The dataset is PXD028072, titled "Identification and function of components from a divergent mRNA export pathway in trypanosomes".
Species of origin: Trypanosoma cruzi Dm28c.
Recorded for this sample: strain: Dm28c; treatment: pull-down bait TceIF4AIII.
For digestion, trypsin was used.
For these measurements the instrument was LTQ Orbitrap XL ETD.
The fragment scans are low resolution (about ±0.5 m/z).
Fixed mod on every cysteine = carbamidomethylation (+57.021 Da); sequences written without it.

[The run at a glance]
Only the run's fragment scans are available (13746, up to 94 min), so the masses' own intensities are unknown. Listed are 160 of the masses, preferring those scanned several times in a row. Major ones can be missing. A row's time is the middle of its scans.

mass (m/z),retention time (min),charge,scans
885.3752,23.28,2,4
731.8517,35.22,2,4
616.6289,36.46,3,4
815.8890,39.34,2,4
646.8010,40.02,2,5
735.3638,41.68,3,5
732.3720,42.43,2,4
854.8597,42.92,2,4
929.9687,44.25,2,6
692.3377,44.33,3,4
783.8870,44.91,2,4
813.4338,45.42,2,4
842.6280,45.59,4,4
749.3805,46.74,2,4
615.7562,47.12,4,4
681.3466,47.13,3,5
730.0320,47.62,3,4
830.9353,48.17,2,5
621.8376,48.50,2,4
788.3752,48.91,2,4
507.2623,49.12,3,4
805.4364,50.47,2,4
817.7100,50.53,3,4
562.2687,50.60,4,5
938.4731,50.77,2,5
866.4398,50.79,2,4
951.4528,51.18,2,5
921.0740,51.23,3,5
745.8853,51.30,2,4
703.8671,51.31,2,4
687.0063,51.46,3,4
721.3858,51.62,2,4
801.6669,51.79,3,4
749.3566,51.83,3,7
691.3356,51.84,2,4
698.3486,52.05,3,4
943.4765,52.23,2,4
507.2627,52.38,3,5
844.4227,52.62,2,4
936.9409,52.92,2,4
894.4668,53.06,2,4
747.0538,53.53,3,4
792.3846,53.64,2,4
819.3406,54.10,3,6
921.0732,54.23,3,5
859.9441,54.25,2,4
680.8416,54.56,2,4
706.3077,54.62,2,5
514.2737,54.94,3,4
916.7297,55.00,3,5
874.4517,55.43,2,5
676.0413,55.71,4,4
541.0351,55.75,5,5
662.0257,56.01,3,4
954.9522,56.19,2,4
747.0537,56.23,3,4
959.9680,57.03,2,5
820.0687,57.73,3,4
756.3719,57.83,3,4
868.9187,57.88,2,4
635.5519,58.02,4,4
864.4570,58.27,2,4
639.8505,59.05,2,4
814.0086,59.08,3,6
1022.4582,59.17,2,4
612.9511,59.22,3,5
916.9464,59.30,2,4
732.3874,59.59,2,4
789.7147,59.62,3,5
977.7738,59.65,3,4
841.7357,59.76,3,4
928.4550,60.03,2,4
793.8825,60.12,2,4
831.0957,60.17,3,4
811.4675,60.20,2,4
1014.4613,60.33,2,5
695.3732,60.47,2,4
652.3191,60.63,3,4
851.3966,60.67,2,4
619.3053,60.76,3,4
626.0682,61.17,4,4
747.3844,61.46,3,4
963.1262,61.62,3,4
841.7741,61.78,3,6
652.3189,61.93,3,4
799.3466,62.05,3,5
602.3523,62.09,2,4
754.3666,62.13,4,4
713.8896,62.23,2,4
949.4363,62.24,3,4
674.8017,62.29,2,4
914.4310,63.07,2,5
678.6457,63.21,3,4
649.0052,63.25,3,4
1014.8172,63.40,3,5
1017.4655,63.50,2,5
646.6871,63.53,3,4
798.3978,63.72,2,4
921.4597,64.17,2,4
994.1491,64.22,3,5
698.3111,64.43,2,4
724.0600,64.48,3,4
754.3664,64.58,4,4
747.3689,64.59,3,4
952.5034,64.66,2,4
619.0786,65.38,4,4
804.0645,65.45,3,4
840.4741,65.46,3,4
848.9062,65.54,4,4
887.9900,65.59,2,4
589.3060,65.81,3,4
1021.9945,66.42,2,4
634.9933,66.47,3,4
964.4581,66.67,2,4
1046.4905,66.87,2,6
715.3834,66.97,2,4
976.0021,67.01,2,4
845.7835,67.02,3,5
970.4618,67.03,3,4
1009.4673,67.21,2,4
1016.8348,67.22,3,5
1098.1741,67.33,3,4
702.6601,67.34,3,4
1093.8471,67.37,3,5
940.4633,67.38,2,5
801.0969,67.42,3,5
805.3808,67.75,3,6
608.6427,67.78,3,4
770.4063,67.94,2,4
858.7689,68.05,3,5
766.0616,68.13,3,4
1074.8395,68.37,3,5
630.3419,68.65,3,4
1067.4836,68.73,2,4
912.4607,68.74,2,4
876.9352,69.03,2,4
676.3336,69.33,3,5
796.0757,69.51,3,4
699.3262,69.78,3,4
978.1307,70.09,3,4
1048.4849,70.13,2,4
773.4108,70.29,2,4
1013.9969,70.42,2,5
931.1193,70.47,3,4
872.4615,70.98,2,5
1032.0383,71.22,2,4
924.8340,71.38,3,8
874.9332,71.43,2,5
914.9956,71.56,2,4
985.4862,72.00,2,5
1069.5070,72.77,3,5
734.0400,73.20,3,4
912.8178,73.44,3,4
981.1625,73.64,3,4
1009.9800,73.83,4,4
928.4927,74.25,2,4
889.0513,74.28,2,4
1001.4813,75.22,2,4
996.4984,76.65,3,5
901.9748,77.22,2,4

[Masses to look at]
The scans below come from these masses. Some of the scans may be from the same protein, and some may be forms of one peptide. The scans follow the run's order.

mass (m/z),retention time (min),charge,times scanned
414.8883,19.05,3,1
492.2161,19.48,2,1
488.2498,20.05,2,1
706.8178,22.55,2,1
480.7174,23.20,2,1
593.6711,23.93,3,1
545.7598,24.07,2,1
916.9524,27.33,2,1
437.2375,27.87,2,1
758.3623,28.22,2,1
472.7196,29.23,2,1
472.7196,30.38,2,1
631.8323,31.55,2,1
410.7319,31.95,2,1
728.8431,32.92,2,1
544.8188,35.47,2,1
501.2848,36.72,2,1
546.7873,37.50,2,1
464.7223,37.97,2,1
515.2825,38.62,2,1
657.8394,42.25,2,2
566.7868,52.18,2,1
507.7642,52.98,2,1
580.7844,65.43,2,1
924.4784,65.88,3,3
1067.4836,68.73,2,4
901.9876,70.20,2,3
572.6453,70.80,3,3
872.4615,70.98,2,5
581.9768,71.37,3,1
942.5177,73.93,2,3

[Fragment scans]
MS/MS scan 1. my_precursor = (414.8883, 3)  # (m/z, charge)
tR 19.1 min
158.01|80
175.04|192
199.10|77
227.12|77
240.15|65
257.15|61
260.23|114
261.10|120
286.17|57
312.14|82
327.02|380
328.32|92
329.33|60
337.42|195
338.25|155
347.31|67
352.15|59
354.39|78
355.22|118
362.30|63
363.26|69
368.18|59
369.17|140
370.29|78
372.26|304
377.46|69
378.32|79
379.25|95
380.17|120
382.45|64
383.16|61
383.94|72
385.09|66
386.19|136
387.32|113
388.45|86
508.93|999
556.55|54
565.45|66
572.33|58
Explained peaks:
- 372.26: y3
- 508.93: y9^2
- 565.45: y10^2
- 328.32: b3
- 355.22: y3-NH3
- 199.10: a2
Shortlist: {"IITGDPNCKPK": "probable"}
From: ATP-dependent zinc metallopeptidase (TCDM_05053, V5BP04)

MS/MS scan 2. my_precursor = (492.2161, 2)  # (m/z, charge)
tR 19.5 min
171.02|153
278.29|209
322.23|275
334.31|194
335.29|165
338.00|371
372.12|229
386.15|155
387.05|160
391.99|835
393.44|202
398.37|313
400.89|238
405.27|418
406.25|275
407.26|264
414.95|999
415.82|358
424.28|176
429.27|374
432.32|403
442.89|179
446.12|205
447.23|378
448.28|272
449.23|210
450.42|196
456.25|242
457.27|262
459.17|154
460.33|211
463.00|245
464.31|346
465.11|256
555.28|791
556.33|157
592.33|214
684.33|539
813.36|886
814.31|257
Explained peaks:
- 555.28: y4
- 278.29: y4^2
- 684.33: y5
- 813.36: y6
- 442.89: y7^2
- 171.02: b2
- 429.27: b4
- 592.33: b5
- 556.33: y4 isotope
- 814.31: y6 isotope
Shortlist: {"VAEEYGCR": "secure"}
From: RNA helicase (TCDM_04813, V5BPV3)

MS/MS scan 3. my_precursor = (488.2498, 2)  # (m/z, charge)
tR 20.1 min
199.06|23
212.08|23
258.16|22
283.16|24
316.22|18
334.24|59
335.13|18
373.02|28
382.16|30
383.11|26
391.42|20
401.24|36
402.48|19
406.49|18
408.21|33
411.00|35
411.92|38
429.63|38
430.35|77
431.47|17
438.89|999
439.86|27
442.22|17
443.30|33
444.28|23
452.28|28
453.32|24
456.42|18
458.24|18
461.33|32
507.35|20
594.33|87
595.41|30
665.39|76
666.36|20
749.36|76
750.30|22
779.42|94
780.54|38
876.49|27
Explained peaks:
- 408.21: y3
- 507.35: y4
- 594.33: y5
- 665.39: y6
- 779.42: y7
- 876.49: y8
- 438.89: y8^2
- 382.16: b4
- 452.28: b5-NH3
- 283.16: a3
- 595.41: y5 isotope
- 666.36: y6 isotope
- 780.54: y7 isotope
Shortlist: {"VPNASVTCK": "secure"}
From: Heat shock protein DNAJ (TCDM_08977, V5BFK5)

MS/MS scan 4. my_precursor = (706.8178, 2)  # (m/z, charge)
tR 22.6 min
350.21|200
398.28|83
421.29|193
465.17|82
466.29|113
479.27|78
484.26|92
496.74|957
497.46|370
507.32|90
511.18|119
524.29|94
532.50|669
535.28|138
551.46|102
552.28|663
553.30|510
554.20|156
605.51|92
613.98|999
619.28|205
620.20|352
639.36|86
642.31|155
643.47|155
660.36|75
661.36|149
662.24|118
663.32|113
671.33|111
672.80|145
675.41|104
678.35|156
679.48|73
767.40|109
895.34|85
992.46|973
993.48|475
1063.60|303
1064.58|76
Explained peaks:
- 479.27: y4
- 639.36: y5
- 767.40: y6
- 895.34: y7
- 992.46: y8
- 496.74: y8^2
- 1063.60: y9
- 532.50: y9^2
- 613.98: y10^2
- 350.21: b3
- 421.29: b4
- 993.48: y8 isotope
Shortlist: {"SVYAPQQCM[Oxidation]NAK": "secure"}
From: 3,2-trans-enoyl-CoA isomerase (TCDM_03994, V5BHY9)

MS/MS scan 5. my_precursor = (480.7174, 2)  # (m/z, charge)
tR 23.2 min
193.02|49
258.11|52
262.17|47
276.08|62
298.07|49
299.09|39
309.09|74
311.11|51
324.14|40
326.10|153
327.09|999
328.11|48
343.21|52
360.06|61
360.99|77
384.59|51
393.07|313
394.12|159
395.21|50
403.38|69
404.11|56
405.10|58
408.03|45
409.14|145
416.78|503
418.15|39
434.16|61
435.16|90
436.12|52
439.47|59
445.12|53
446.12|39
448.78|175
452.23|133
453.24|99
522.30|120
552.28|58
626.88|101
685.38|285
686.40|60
Explained peaks:
- 262.17: y2
- 409.14: y3
- 522.30: y4
- 685.38: y5
- 343.21: y5^2
- 416.78: y6^2
- 452.23: y7^2
- 276.08: b3
- 552.28: b5
- 258.11: b3-H2O
- 686.40: y5 isotope
Shortlist: {"GAM[Oxidation]YLM[Oxidation]SR": "secure"}
From: Tyrosine aminotransferase (P33447)

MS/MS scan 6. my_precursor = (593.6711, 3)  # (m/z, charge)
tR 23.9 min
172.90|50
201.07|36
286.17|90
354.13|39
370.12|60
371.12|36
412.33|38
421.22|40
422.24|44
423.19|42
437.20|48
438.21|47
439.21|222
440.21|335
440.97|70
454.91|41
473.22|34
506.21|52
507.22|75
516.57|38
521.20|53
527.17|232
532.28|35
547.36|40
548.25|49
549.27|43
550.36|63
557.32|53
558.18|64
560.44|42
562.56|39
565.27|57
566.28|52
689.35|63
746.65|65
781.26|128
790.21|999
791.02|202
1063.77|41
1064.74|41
Explained peaks:
- 440.21: y8^2
- 1063.77: y10
- 532.28: y10^2
- 746.65: y14^2
- 790.21: y15^2
- 527.17: y15^3
- 201.07: b2
- 781.26: y15-H2O^2 or y15-NH3^2
Shortlist: {"TVSDNAKPSPSPKPIIK": "probable"}
From: Tyrosine aminotransferase (P33447)

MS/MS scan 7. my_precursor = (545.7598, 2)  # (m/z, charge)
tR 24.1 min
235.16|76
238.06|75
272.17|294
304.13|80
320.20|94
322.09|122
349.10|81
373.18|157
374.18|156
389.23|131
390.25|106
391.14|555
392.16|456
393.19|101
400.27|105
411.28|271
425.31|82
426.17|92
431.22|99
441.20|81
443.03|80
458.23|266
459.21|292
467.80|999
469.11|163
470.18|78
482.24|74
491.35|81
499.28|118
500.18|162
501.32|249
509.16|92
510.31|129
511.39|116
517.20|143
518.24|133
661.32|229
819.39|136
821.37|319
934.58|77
Explained peaks:
- 272.17: y2
- 400.27: y3
- 501.32: y4
- 661.32: y5
- 821.37: y6
- 411.28: y6^2
- 934.58: y7
- 467.80: y7^2
- 517.20: y8^2
- 819.39: b7
Shortlist: {"GVICCTQPR": "secure"}
From: RNA helicase (TCDM_04813, V5BPV3)

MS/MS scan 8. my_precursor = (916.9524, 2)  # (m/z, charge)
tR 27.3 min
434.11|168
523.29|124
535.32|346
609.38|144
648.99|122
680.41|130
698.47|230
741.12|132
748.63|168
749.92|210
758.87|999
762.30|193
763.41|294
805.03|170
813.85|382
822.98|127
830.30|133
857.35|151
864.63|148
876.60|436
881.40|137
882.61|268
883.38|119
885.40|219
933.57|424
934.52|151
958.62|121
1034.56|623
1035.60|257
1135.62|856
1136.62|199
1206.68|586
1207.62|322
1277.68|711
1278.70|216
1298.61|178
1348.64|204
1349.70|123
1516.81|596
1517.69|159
Explained peaks:
- 434.11: y4
- 535.32: y5
- 748.63: y7
- 876.60: y9
- 933.57: y10
- 1034.56: y11
- 1135.62: y12
- 1206.68: y13
- 1277.68: y14
- 1348.64: y15
- 1516.81: y17
- 758.87: y17^2
- 822.98: y18^2
- 698.47: b8
- 1298.61: b15
- 609.38: b7-H2O
- 680.41: b8-H2O
- 882.61: b10-H2O
- 934.52: y10 isotope
- 1035.60: y11 isotope
- 1136.62: y12 isotope
- 1207.62: y13 isotope
- 1278.70: y14 isotope
- 1349.70: y15 isotope
- 1517.69: y17 isotope
Shortlist: {"TSQPAAAATTGGANVTGETK": "secure"}
From: proline--tRNA ligase (TCDM_05295, V5AZ66)

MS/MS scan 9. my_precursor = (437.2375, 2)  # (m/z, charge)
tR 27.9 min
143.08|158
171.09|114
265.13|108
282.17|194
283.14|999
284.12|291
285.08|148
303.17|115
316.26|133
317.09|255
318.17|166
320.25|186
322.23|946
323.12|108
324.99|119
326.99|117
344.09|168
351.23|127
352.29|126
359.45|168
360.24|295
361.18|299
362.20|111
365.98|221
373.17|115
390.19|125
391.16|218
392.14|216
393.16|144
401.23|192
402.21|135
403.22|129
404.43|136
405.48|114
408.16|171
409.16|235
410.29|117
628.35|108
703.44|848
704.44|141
Explained peaks:
- 361.18: y3
- 703.44: y6
- 171.09: b2
- 628.35: b6
- 143.08: a2
- 704.44: y6 isotope
Shortlist: {"GIDQVDVK": "probable"}
From: Phosphoglycerate kinase (C4B63_22g312, A0A2V2VLY5)

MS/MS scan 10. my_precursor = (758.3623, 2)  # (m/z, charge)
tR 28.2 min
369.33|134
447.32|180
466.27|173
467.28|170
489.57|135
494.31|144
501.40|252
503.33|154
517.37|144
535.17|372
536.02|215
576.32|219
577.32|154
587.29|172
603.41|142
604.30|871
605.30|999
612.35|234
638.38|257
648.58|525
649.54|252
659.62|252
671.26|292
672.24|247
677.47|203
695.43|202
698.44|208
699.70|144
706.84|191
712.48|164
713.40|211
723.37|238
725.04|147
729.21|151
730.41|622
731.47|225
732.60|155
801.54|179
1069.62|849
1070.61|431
Explained peaks:
- 501.40: y5
- 730.41: y8
- 801.54: y9
- 1069.62: y12
- 535.17: y12^2
- 648.58: y14^2
- 447.32: b4
- 712.48: y8-H2O
- 698.44: b7-NH3
- 731.47: y8 isotope
- 1070.61: y12 isotope
Shortlist: {"YGPEPGNAAGTPAASR": "probable"}
From: Uncharacterized protein (TCDM_08432, V5AS97)

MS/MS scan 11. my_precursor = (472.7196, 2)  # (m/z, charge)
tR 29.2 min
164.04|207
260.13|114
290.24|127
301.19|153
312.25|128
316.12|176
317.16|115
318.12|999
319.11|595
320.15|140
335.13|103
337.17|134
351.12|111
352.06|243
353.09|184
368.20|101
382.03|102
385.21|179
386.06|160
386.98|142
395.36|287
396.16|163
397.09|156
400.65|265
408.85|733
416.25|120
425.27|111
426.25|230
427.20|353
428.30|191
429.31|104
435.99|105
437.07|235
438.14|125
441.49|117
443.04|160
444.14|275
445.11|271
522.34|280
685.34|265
Against scan 5, the neutral mass is about 16.00 Da lighter. Shared peaks include that scan's y4 and y5. Shifted by that mass, divided by the ion's charge: scan 5's b3 to 260.13, y6^2 to 408.85.
Explained peaks:
- 522.34: y4
- 685.34: y5
- 408.85: y6^2
- 260.13: b3
Shortlist: {"GAMYLM[Oxidation]SR": "probable"}
From: Tyrosine aminotransferase (P33447)

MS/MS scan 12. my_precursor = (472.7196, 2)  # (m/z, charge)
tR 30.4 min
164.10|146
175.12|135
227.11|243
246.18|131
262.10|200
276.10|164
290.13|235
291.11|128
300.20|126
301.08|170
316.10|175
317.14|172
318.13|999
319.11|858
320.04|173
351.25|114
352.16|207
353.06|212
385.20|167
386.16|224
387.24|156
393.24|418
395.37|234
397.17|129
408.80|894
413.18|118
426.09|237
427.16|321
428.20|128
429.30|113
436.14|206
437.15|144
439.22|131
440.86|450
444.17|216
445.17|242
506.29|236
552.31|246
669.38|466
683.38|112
Compared with scan 5, this peptide measures about 16.00 Da lighter. The peaks in common include that scan's b3, b5 and y2. Moved by the same mass, divided by the ion's charge: that scan's y3 to 393.24, y4 to 506.29, y5 to 669.38, y6^2 to 408.80.
Explained peaks:
- 175.12: y1
- 262.10: y2
- 393.24: y3
- 506.29: y4
- 669.38: y5
- 408.80: y6^2
- 276.10: b3
- 439.22: b4
- 552.31: b5
- 683.38: b6
Shortlist: {"GAM[Oxidation]YLMSR": "secure"}
From: Tyrosine aminotransferase (P33447)

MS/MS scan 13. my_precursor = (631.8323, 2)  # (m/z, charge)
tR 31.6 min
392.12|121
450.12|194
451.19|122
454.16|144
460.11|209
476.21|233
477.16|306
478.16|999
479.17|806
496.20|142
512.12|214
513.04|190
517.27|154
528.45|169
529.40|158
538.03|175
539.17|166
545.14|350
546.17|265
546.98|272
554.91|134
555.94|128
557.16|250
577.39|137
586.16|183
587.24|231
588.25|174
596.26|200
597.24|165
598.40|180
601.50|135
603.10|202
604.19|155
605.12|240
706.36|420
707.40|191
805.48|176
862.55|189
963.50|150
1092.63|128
Explained peaks:
- 476.21: y4
- 577.39: y5
- 706.36: y6
- 805.48: y7
- 862.55: y8
- 963.50: y9
- 1092.63: y10
- 546.98: y10^2
- 596.26: y11^2
- 557.16: b6
- 707.40: y6 isotope
Shortlist: {"AVETGVETSTLR": "secure"}
From: 2-oxoglutarate dehydrogenase subunit (TCDM_07647, V5BIL1)

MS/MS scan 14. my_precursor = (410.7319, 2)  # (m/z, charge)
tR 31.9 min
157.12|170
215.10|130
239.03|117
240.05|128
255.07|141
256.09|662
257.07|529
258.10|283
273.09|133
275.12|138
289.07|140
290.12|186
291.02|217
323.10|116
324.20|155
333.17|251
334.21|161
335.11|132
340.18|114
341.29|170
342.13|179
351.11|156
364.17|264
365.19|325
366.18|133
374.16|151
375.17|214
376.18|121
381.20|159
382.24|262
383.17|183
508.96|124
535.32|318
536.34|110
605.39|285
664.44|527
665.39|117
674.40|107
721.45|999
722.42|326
Explained peaks:
- 275.12: y2
- 535.32: y4
- 664.44: y5
- 721.45: y6
- 157.12: b2
- 674.40: b6
- 536.34: y4 isotope
- 665.39: y5 isotope
- 722.42: y6 isotope
Shortlist: {"VGEFLQK": "secure"}
From: 3,2-trans-enoyl-CoA isomerase (TCDM_03994, V5BHY9)

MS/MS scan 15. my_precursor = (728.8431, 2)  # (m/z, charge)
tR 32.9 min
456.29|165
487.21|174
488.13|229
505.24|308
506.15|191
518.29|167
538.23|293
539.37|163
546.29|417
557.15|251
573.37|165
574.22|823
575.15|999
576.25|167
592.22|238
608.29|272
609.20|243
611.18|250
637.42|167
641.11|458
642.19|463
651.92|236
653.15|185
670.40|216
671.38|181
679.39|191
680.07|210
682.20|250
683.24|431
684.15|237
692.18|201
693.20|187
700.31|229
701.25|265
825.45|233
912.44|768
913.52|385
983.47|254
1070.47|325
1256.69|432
Explained peaks:
- 538.23: y4
- 637.42: y5
- 825.45: y7
- 912.44: y8
- 983.47: y9
- 1070.47: y10
- 1256.69: y12
- 679.39: y13^2
- 456.29: b5-H2O
- 701.25: b8-H2O
- 913.52: y8 isotope
Shortlist: {"VTGESASSTVDFEK": "secure"}
From: Protein phosphatase 2C (TCDM_06461, V5DCR6)

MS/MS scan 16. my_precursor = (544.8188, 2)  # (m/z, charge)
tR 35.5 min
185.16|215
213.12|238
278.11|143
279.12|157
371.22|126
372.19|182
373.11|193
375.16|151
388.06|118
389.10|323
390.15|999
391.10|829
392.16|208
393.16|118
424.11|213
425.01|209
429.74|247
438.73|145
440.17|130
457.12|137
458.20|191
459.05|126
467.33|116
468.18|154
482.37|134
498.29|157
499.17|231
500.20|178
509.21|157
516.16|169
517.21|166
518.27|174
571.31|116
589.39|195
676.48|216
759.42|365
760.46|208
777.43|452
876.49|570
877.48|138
Explained peaks:
- 518.27: y4
- 589.39: y5
- 676.48: y6
- 777.43: y7
- 389.10: y7^2
- 876.49: y8
- 438.73: y8^2
- 213.12: b2
- 571.31: b6
- 482.37: b5-H2O
- 185.16: a2
- 877.48: y8 isotope
Shortlist: {"VIVTSATLER": "secure"}
From: RNA helicase (TCDM_04813, V5BPV3)

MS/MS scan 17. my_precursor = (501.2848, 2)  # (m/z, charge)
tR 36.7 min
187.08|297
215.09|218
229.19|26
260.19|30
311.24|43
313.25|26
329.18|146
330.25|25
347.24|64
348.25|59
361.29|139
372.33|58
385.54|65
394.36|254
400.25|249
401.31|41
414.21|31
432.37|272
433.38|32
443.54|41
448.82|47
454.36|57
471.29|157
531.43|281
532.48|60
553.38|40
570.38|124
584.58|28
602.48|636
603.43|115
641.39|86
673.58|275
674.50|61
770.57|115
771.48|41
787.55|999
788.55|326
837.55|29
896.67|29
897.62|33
Explained peaks:
- 260.19: y2
- 361.29: y3
- 432.37: y4
- 531.43: y5
- 602.48: y6
- 673.58: y7
- 787.55: y8
- 394.36: y8^2
- 215.09: b2
- 329.18: b3
- 400.25: b4
- 471.29: b5
- 570.38: b6
- 641.39: b7
- 584.58: y6-H2O
- 770.57: y8-NH3
- 311.24: b3-H2O
- 454.36: b5-NH3
- 553.38: b6-NH3
- 837.55: b9-H2O
- 187.08: a2
- 372.33: a4
- 401.31: b4 isotope
- 433.38: y4 isotope
- 532.48: y5 isotope
- 603.43: y6 isotope
- 674.50: y7 isotope
- 771.48: y8-NH3 isotope
- 788.55: y8 isotope
Shortlist: {"DVNAAVATIK": "secure"}
From: Tubulin alpha chain (Q27352)

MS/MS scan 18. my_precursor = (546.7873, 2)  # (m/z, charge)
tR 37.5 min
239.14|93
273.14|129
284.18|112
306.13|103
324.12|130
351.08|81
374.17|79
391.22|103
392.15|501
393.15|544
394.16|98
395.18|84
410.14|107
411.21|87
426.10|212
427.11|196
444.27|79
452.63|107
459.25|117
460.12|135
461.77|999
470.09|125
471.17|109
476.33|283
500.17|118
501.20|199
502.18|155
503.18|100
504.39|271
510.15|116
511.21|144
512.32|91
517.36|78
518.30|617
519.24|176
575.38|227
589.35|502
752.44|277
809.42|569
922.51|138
Explained peaks:
- 518.30: y5
- 589.35: y6
- 752.44: y7
- 809.42: y8
- 922.51: y9
- 461.77: y9^2
- 284.18: b3
- 504.39: b5
- 575.38: b6
- 444.27: y4-NH3
- 476.33: a5
- 519.24: y5 isotope
Shortlist: {"GLLGYAGEANK": "secure"}
From: 3,2-trans-enoyl-CoA isomerase (TCDM_03994, V5BHY9)

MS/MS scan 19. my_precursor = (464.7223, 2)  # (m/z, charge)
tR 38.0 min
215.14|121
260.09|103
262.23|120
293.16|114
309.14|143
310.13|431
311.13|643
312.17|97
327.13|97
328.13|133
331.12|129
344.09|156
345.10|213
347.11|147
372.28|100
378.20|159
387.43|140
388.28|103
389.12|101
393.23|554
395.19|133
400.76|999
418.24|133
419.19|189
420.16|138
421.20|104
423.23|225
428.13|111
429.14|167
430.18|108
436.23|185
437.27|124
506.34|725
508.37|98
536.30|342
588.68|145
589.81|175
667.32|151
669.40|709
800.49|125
Against scan 11, this peptide measures about 15.99 Da lighter. The peaks in common include that scan's b3. Moved by the same mass, divided by the ion's charge: that scan's y4 to 506.34, y5 to 669.40, y6^2 to 400.76.
Explained peaks:
- 262.23: y2
- 393.23: y3
- 506.34: y4
- 669.40: y5
- 800.49: y6
- 400.76: y6^2
- 436.23: y7^2
- 260.09: b3
- 423.23: b4
- 536.30: b5
- 667.32: b6
- 395.19: a4
Shortlist: {"GAMYLMSR": "secure"}
From: Tyrosine aminotransferase (P33447)

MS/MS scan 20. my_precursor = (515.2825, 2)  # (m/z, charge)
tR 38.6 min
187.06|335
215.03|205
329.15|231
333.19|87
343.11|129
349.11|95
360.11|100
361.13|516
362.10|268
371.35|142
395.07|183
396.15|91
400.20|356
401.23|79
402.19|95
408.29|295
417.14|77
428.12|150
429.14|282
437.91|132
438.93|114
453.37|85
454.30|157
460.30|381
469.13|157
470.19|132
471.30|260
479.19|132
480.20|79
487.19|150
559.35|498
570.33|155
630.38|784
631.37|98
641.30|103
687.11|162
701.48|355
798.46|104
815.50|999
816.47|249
Compared with scan 17, the neutral mass is about 28.00 Da heavier. Recurring here: that scan's b2, b3, b4, b5, b6 and b7. Moved by the same mass: scan 17's y4 to 460.30, y5 to 559.35, y6 to 630.38, y7 to 701.48, y8 to 815.50.
Explained peaks:
- 460.30: y4
- 559.35: y5
- 630.38: y6
- 701.48: y7
- 815.50: y8
- 408.29: y8^2
- 215.03: b2
- 329.15: b3
- 400.20: b4
- 471.30: b5
- 570.33: b6
- 641.30: b7
- 798.46: y8-NH3
- 454.30: b5-NH3
- 187.06: a2
- 401.23: b4 isotope
- 631.37: y6 isotope
- 816.47: y8 isotope
Shortlist: {"DVNAAVAT[Formyl]IK": "probable"}
From: Tubulin alpha chain (Q27352)

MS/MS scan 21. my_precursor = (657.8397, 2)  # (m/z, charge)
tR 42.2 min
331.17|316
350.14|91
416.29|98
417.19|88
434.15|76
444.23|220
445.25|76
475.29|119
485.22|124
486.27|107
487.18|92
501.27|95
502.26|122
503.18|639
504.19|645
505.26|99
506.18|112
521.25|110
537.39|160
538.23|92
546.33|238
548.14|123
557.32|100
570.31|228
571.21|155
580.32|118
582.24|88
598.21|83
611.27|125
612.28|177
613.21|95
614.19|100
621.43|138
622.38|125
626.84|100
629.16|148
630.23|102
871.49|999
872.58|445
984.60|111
Explained peaks:
- 546.33: y5
- 871.49: y8
- 984.60: y9
- 331.17: b3
- 444.23: b4
- 416.29: a4
- 445.25: b4 isotope
- 872.58: y8 isotope
Shortlist: {"MAQLPIDPSQSK": "uncertain"}
From: RNA helicase (TCDM_04813, V5BPV3), if the peptide is right

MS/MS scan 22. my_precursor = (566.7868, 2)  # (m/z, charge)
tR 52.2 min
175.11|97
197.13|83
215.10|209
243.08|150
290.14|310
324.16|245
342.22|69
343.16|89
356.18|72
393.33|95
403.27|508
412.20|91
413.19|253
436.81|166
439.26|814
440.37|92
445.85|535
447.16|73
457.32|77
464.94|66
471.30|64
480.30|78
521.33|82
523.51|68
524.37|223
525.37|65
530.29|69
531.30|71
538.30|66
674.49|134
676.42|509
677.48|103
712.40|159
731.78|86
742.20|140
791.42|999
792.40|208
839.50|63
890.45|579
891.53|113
Explained peaks:
- 175.11: y1
- 290.14: y2
- 403.27: y3
- 676.42: y5
- 791.42: y6
- 890.45: y7
- 445.85: y7^2
- 243.08: b2
- 342.22: b3
- 457.32: b4
- 436.81: y7-H2O^2
- 324.16: b3-H2O
- 439.26: b4-H2O
- 712.40: b6-H2O
- 215.10: a2
- 440.37: b4-H2O isotope
- 677.48: y5 isotope
- 792.40: y6 isotope
- 891.53: y7 isotope
Shortlist: {"EIVDLCLDR": "secure"}
From: Tubulin alpha chain (Q27352)

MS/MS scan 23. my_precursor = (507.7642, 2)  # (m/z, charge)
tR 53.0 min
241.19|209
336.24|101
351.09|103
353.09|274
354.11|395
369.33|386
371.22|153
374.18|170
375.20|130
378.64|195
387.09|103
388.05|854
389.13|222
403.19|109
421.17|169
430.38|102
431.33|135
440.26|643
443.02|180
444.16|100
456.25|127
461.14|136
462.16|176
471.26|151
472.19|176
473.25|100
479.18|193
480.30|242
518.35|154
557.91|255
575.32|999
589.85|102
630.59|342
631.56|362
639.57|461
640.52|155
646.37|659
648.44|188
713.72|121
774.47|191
Explained peaks: none made
Shortlist: not identified

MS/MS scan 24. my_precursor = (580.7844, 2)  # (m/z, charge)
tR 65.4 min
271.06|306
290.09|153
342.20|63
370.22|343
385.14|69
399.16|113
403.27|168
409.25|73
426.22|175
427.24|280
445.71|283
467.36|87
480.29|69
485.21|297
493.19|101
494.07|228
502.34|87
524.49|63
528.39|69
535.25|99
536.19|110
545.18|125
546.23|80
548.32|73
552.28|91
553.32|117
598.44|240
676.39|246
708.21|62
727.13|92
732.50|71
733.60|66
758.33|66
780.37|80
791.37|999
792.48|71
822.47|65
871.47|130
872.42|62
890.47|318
Compared with scan 22, the neutral mass is about 28.00 Da heavier. The peaks in common include scan 22's y2, y3, y5, y6, y7 and y7^2. Moved by the same mass: that scan's b2 to 271.06, b3 to 370.22, b4 to 485.21.
Explained peaks:
- 290.09: y2
- 403.27: y3
- 676.39: y5
- 791.37: y6
- 890.47: y7
- 445.71: y7^2
- 502.34: y8^2
- 271.06: b2
- 370.22: b3
- 485.21: b4
- 598.44: b5
- 758.33: b6
- 871.47: b7
- 385.14: y3-H2O
- 342.20: a3
- 792.48: y6 isotope
Shortlist: {"[Formyl]-EIVDLCLDR": "probable"}
From: Tubulin alpha chain (Q27352)

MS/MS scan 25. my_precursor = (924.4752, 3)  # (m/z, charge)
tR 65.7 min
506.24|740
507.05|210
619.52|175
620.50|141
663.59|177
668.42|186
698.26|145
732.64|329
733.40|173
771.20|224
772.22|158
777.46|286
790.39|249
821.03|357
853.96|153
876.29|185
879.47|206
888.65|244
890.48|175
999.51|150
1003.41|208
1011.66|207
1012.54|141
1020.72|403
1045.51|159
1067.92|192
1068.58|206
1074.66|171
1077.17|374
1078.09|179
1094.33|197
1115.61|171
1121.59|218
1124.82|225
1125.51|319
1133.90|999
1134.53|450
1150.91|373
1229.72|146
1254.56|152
Explained peaks:
- 506.24: y4
- 619.52: y5
- 732.64: y6
- 888.65: y8
- 1003.41: y9
- 1074.66: y10
- 1254.56: b12
- 663.59: b13^2
- 777.46: b15^2
- 821.03: b16^2
- 1020.72: b21^2
- 1077.17: b22^2
- 1133.90: b23^2
- 1011.66: b21-H2O^2
- 1124.82: b23-H2O^2
- 507.05: y4 isotope
Shortlist: {"VGSTEDRPGIQNALDSGADGVLIPYVK": "probable"}
From: 3,2-trans-enoyl-CoA isomerase (TCDM_03994, V5BHY9)

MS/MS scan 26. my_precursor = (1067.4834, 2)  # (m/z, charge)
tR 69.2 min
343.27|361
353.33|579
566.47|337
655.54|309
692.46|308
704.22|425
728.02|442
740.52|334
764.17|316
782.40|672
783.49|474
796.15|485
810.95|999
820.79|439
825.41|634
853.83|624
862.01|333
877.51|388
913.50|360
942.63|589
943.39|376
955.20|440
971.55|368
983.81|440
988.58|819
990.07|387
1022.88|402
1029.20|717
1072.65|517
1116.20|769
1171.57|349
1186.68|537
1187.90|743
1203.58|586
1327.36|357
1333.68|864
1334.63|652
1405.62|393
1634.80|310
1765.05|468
Explained peaks:
- 1072.65: y10
- 1186.68: y11
- 1333.68: y12
- 1634.80: y15
- 353.33: b4-H2O
- 1334.63: y12 isotope
Shortlist: {"TIGVEDDAFNT[Formyl]FFSETGAGK": "outside chance"}
From: Tubulin alpha chain (Q27352), if the peptide is right

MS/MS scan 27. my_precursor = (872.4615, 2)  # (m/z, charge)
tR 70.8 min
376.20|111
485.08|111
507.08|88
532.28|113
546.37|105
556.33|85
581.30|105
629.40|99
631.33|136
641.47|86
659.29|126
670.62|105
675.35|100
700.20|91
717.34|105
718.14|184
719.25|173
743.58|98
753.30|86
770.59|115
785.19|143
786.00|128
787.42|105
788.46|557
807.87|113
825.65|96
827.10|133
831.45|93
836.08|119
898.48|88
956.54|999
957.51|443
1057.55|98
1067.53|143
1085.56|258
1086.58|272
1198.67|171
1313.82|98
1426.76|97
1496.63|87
Explained peaks:
- 532.28: y4
- 631.33: y5
- 956.54: y8
- 1085.56: y9
- 1198.67: y10
- 1313.82: y11
- 1426.76: y12
- 787.42: y13^2
- 546.37: b5
- 659.29: b6
- 788.46: b7
- 1067.53: y9-H2O
- 641.47: b6-H2O
- 957.51: y8 isotope
Shortlist: {"AVFLDLEPT[Formyl]VVDEIR": "favoured"}
From: Tubulin alpha chain (Q27352), if the peptide is right

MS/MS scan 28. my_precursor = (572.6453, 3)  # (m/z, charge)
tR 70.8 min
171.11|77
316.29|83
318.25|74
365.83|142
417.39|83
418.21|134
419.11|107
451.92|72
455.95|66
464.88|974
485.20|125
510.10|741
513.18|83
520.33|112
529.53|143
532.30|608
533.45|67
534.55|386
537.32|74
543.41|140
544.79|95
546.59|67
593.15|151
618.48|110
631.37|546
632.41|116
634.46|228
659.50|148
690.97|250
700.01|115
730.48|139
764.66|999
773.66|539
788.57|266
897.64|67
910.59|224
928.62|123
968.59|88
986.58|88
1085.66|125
Explained peaks:
- 417.39: y3
- 532.30: y4
- 631.37: y5
- 316.29: y5^2
- 730.48: y6
- 365.83: y6^2
- 928.62: y8
- 464.88: y8^2
- 529.53: y9^2
- 700.01: y12^2
- 773.66: y13^2
- 171.11: b2
- 318.25: b3
- 659.50: b6
- 788.57: b7
- 986.58: b9
- 1085.66: b10
- 543.41: b10^2
- 593.15: b11^2
- 910.59: y8-H2O
- 455.95: y8-H2O^2
- 520.33: y9-H2O^2
- 634.46: y11-H2O^2
- 690.97: y12-H2O^2
- 764.66: y13-H2O^2
- 968.59: b9-H2O
- 534.55: b10-H2O^2
- 533.45: y4 isotope
- 632.41: y5 isotope
Shortlist: {"AVFLDLEPTVVDEIR": "secure"}
From: Tubulin alpha chain (Q27352)

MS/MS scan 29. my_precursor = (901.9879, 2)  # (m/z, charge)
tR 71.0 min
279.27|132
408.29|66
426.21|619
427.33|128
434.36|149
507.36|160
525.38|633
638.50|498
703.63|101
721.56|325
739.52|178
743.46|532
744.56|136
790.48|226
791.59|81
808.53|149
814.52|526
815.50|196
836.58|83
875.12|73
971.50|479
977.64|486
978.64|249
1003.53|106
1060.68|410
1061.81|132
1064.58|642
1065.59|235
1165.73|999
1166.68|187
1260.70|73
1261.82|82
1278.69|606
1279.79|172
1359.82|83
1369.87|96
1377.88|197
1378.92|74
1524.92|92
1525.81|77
Explained peaks:
- 434.36: y4
- 743.46: y7
- 814.52: y8
- 977.64: y9
- 1064.58: y10
- 1165.73: y11
- 1278.69: y12
- 1377.88: y13
- 1524.92: y14
- 279.27: b2
- 426.21: b3
- 525.38: b4
- 638.50: b5
- 739.52: b6
- 1060.68: b9
- 1369.87: b12
- 1260.70: y12-H2O
- 1261.82: y12-NH3
- 1359.82: y13-H2O
- 408.29: b3-H2O
- 507.36: b4-H2O
- 721.56: b6-H2O
- 808.53: b7-H2O
- 427.33: b3 isotope
- 744.56: y7 isotope
- 815.50: y8 isotope
- 978.64: y9 isotope
- 1061.81: b9 isotope
- 1065.59: y10 isotope
- 1166.68: y11 isotope
- 1279.79: y12 isotope
- 1378.92: y13 isotope
- 1525.81: y14 isotope
Shortlist: {"[Formyl]-IHFVLTSYAPVISAEK": "probable"}
From: a variant or close relative of Tubulin alpha chain (Q27352)

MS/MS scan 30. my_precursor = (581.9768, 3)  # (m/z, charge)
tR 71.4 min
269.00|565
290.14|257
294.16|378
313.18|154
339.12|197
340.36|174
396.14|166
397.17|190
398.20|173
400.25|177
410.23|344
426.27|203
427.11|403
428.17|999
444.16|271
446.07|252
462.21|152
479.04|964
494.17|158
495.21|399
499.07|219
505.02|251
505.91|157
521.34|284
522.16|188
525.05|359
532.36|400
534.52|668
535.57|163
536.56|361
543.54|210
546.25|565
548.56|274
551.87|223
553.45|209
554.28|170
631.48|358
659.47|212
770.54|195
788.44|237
Explained peaks:
- 532.36: y4
- 631.48: y5
- 479.04: y8^2
- 543.54: y9^2
- 546.25: b5
- 659.47: b6
- 788.44: b7
- 400.25: y3-NH3
- 499.07: b9-H2O^2
- 548.56: b10-H2O^2
Shortlist: {"AVFLDLEPT[Formyl]VVDEIR": "uncertain"}
From: Tubulin alpha chain (Q27352), if the peptide is right

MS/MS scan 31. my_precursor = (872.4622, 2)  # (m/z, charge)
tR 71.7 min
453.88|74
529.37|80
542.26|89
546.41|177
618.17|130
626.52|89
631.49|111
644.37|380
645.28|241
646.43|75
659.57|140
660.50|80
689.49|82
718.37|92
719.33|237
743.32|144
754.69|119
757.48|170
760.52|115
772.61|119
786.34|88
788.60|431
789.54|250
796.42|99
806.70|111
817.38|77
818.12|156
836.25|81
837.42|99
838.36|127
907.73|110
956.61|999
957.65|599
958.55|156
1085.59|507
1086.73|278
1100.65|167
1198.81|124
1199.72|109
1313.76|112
Explained peaks:
- 631.49: y5
- 956.61: y8
- 1085.59: y9
- 1198.81: y10
- 1313.76: y11
- 546.41: b5
- 659.57: b6
- 788.60: b7
- 760.52: a7
- 660.50: b6 isotope
- 789.54: b7 isotope
- 957.65: y8 isotope
- 1086.73: y9 isotope
- 1199.72: y10 isotope
Shortlist: {"AVFLDLEPT[Formyl]VVDEIR": "outside chance"}
From: Tubulin alpha chain (Q27352), if the peptide is right

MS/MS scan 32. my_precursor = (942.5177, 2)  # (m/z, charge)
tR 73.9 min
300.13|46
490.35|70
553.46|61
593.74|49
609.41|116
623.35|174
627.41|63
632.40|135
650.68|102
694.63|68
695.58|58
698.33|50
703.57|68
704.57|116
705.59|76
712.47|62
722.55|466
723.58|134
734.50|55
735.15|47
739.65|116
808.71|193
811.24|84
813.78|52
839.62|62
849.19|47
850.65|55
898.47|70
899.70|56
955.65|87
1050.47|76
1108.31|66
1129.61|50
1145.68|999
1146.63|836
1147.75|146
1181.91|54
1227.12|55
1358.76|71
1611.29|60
Explained peaks:
- 632.40: y5
- 703.57: y6
- 850.65: y7
- 1145.68: y10
- 1358.76: y12
- 300.13: b3
- 739.65: b7
- 1181.91: b11
- 623.35: b6-NH3
- 722.55: b7-NH3
- 723.58: b7-NH3 isotope
- 1146.63: y10 isotope
Shortlist: {"LGELLNVPVVFAPDCLK": "probable"}
From: Phosphoglycerate kinase (C4B63_22g312, A0A2V2VLY5)

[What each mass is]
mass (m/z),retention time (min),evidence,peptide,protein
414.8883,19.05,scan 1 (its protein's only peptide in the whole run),IITGDPNCKPK,ATP-dependent zinc metallopeptidase (V5BP04) (rests on one peptide)
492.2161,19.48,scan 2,VAEEYGCR,RNA helicase (V5BPV3)
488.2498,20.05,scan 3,VPNASVTCK,Heat shock protein DNAJ (V5BFK5)
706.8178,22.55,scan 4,SVYAPQQCM[Oxidation]NAK,"3,2-trans-enoyl-CoA isomerase (V5BHY9)"
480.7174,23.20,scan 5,GAM[Oxidation]YLM[Oxidation]SR,Tyrosine aminotransferase (P33447)
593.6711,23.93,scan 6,TVSDNAKPSPSPKPIIK,Tyrosine aminotransferase (P33447)
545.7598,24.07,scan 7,GVICCTQPR,RNA helicase (V5BPV3)
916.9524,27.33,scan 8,TSQPAAAATTGGANVTGETK,proline--tRNA ligase (V5AZ66)
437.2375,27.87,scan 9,GIDQVDVK,Phosphoglycerate kinase (A0A2V2VLY5)
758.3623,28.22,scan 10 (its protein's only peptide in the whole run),YGPEPGNAAGTPAASR,Uncharacterized protein (V5AS97) (rests on one peptide)
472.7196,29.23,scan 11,GAMYLM[Oxidation]SR,Tyrosine aminotransferase (P33447)
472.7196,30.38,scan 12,GAM[Oxidation]YLMSR,Tyrosine aminotransferase (P33447)
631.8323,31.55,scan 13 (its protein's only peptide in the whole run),AVETGVETSTLR,2-oxoglutarate dehydrogenase subunit (V5BIL1) (rests on one peptide)
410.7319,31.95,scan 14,VGEFLQK,"3,2-trans-enoyl-CoA isomerase (V5BHY9)"
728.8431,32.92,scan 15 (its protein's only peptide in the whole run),VTGESASSTVDFEK,Protein phosphatase 2C (V5DCR6) (rests on one peptide)
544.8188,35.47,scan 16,VIVTSATLER,RNA helicase (V5BPV3)
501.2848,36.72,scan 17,DVNAAVATIK,Tubulin alpha chain (Q27352)
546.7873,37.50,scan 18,GLLGYAGEANK,"3,2-trans-enoyl-CoA isomerase (V5BHY9)"
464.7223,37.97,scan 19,GAMYLMSR,Tyrosine aminotransferase (P33447)
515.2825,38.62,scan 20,DVNAAVAT[Formyl]IK,Tubulin alpha chain (Q27352)
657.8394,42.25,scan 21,MAQLPIDPSQSK (uncertain),"RNA helicase (V5BPV3), if the peptide is right"
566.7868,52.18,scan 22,EIVDLCLDR,Tubulin alpha chain (Q27352)
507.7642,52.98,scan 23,not assigned,-
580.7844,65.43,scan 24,[Formyl]-EIVDLCLDR,Tubulin alpha chain (Q27352)
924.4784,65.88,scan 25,VGSTEDRPGIQNALDSGADGVLIPYVK,"3,2-trans-enoyl-CoA isomerase (V5BHY9)"
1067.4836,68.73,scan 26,TIGVEDDAFNT[Formyl]FFSETGAGK (only a guess),"Tubulin alpha chain (Q27352), if the peptide is right"
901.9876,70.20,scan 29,[Formyl]-IHFVLTSYAPVISAEK,a variant or close relative of Tubulin alpha chain (Q27352)
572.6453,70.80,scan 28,AVFLDLEPTVVDEIR,Tubulin alpha chain (Q27352)
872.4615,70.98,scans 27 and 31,AVFLDLEPT[Formyl]VVDEIR (uncertain),"Tubulin alpha chain (Q27352), if the peptide is right"
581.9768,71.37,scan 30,AVFLDLEPT[Formyl]VVDEIR (only a guess),"Tubulin alpha chain (Q27352), if the peptide is right"
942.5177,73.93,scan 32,LGELLNVPVVFAPDCLK,Phosphoglycerate kinase (A0A2V2VLY5)

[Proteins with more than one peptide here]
- Scans 2, 7 and 16: 3 peptides of RNA helicase (TCDM_04813, V5BPV3). These scans cover residues 439-447, 458-465 and 541-550 of its 1055 residues. Scan 21 may belong here too.
- Scans 4, 14, 18 and 25: 4 peptides of 3,2-trans-enoyl-CoA isomerase (TCDM_03994, V5BHY9). These scans cover residues 74-100, 121-143 and 228-234 of its 278 residues.
- Scans 5, 6, 11, 12 and 19: 2 peptides of Tyrosine aminotransferase (P33447). These scans cover residues 21-37 and 342-349 of its 416 residues.
- Scans 9 and 32: 2 peptides of Phosphoglycerate kinase (C4B63_22g312, A0A2V2VLY5). These scans cover residues 8-15 and 98-114 of its 419 residues.
- Scans 17, 20, 22, 24, 28 and 29: 4 peptides of Tubulin alpha chain (Q27352) or of its close relatives. Scans 26, 27, 30 and 31 may belong here too.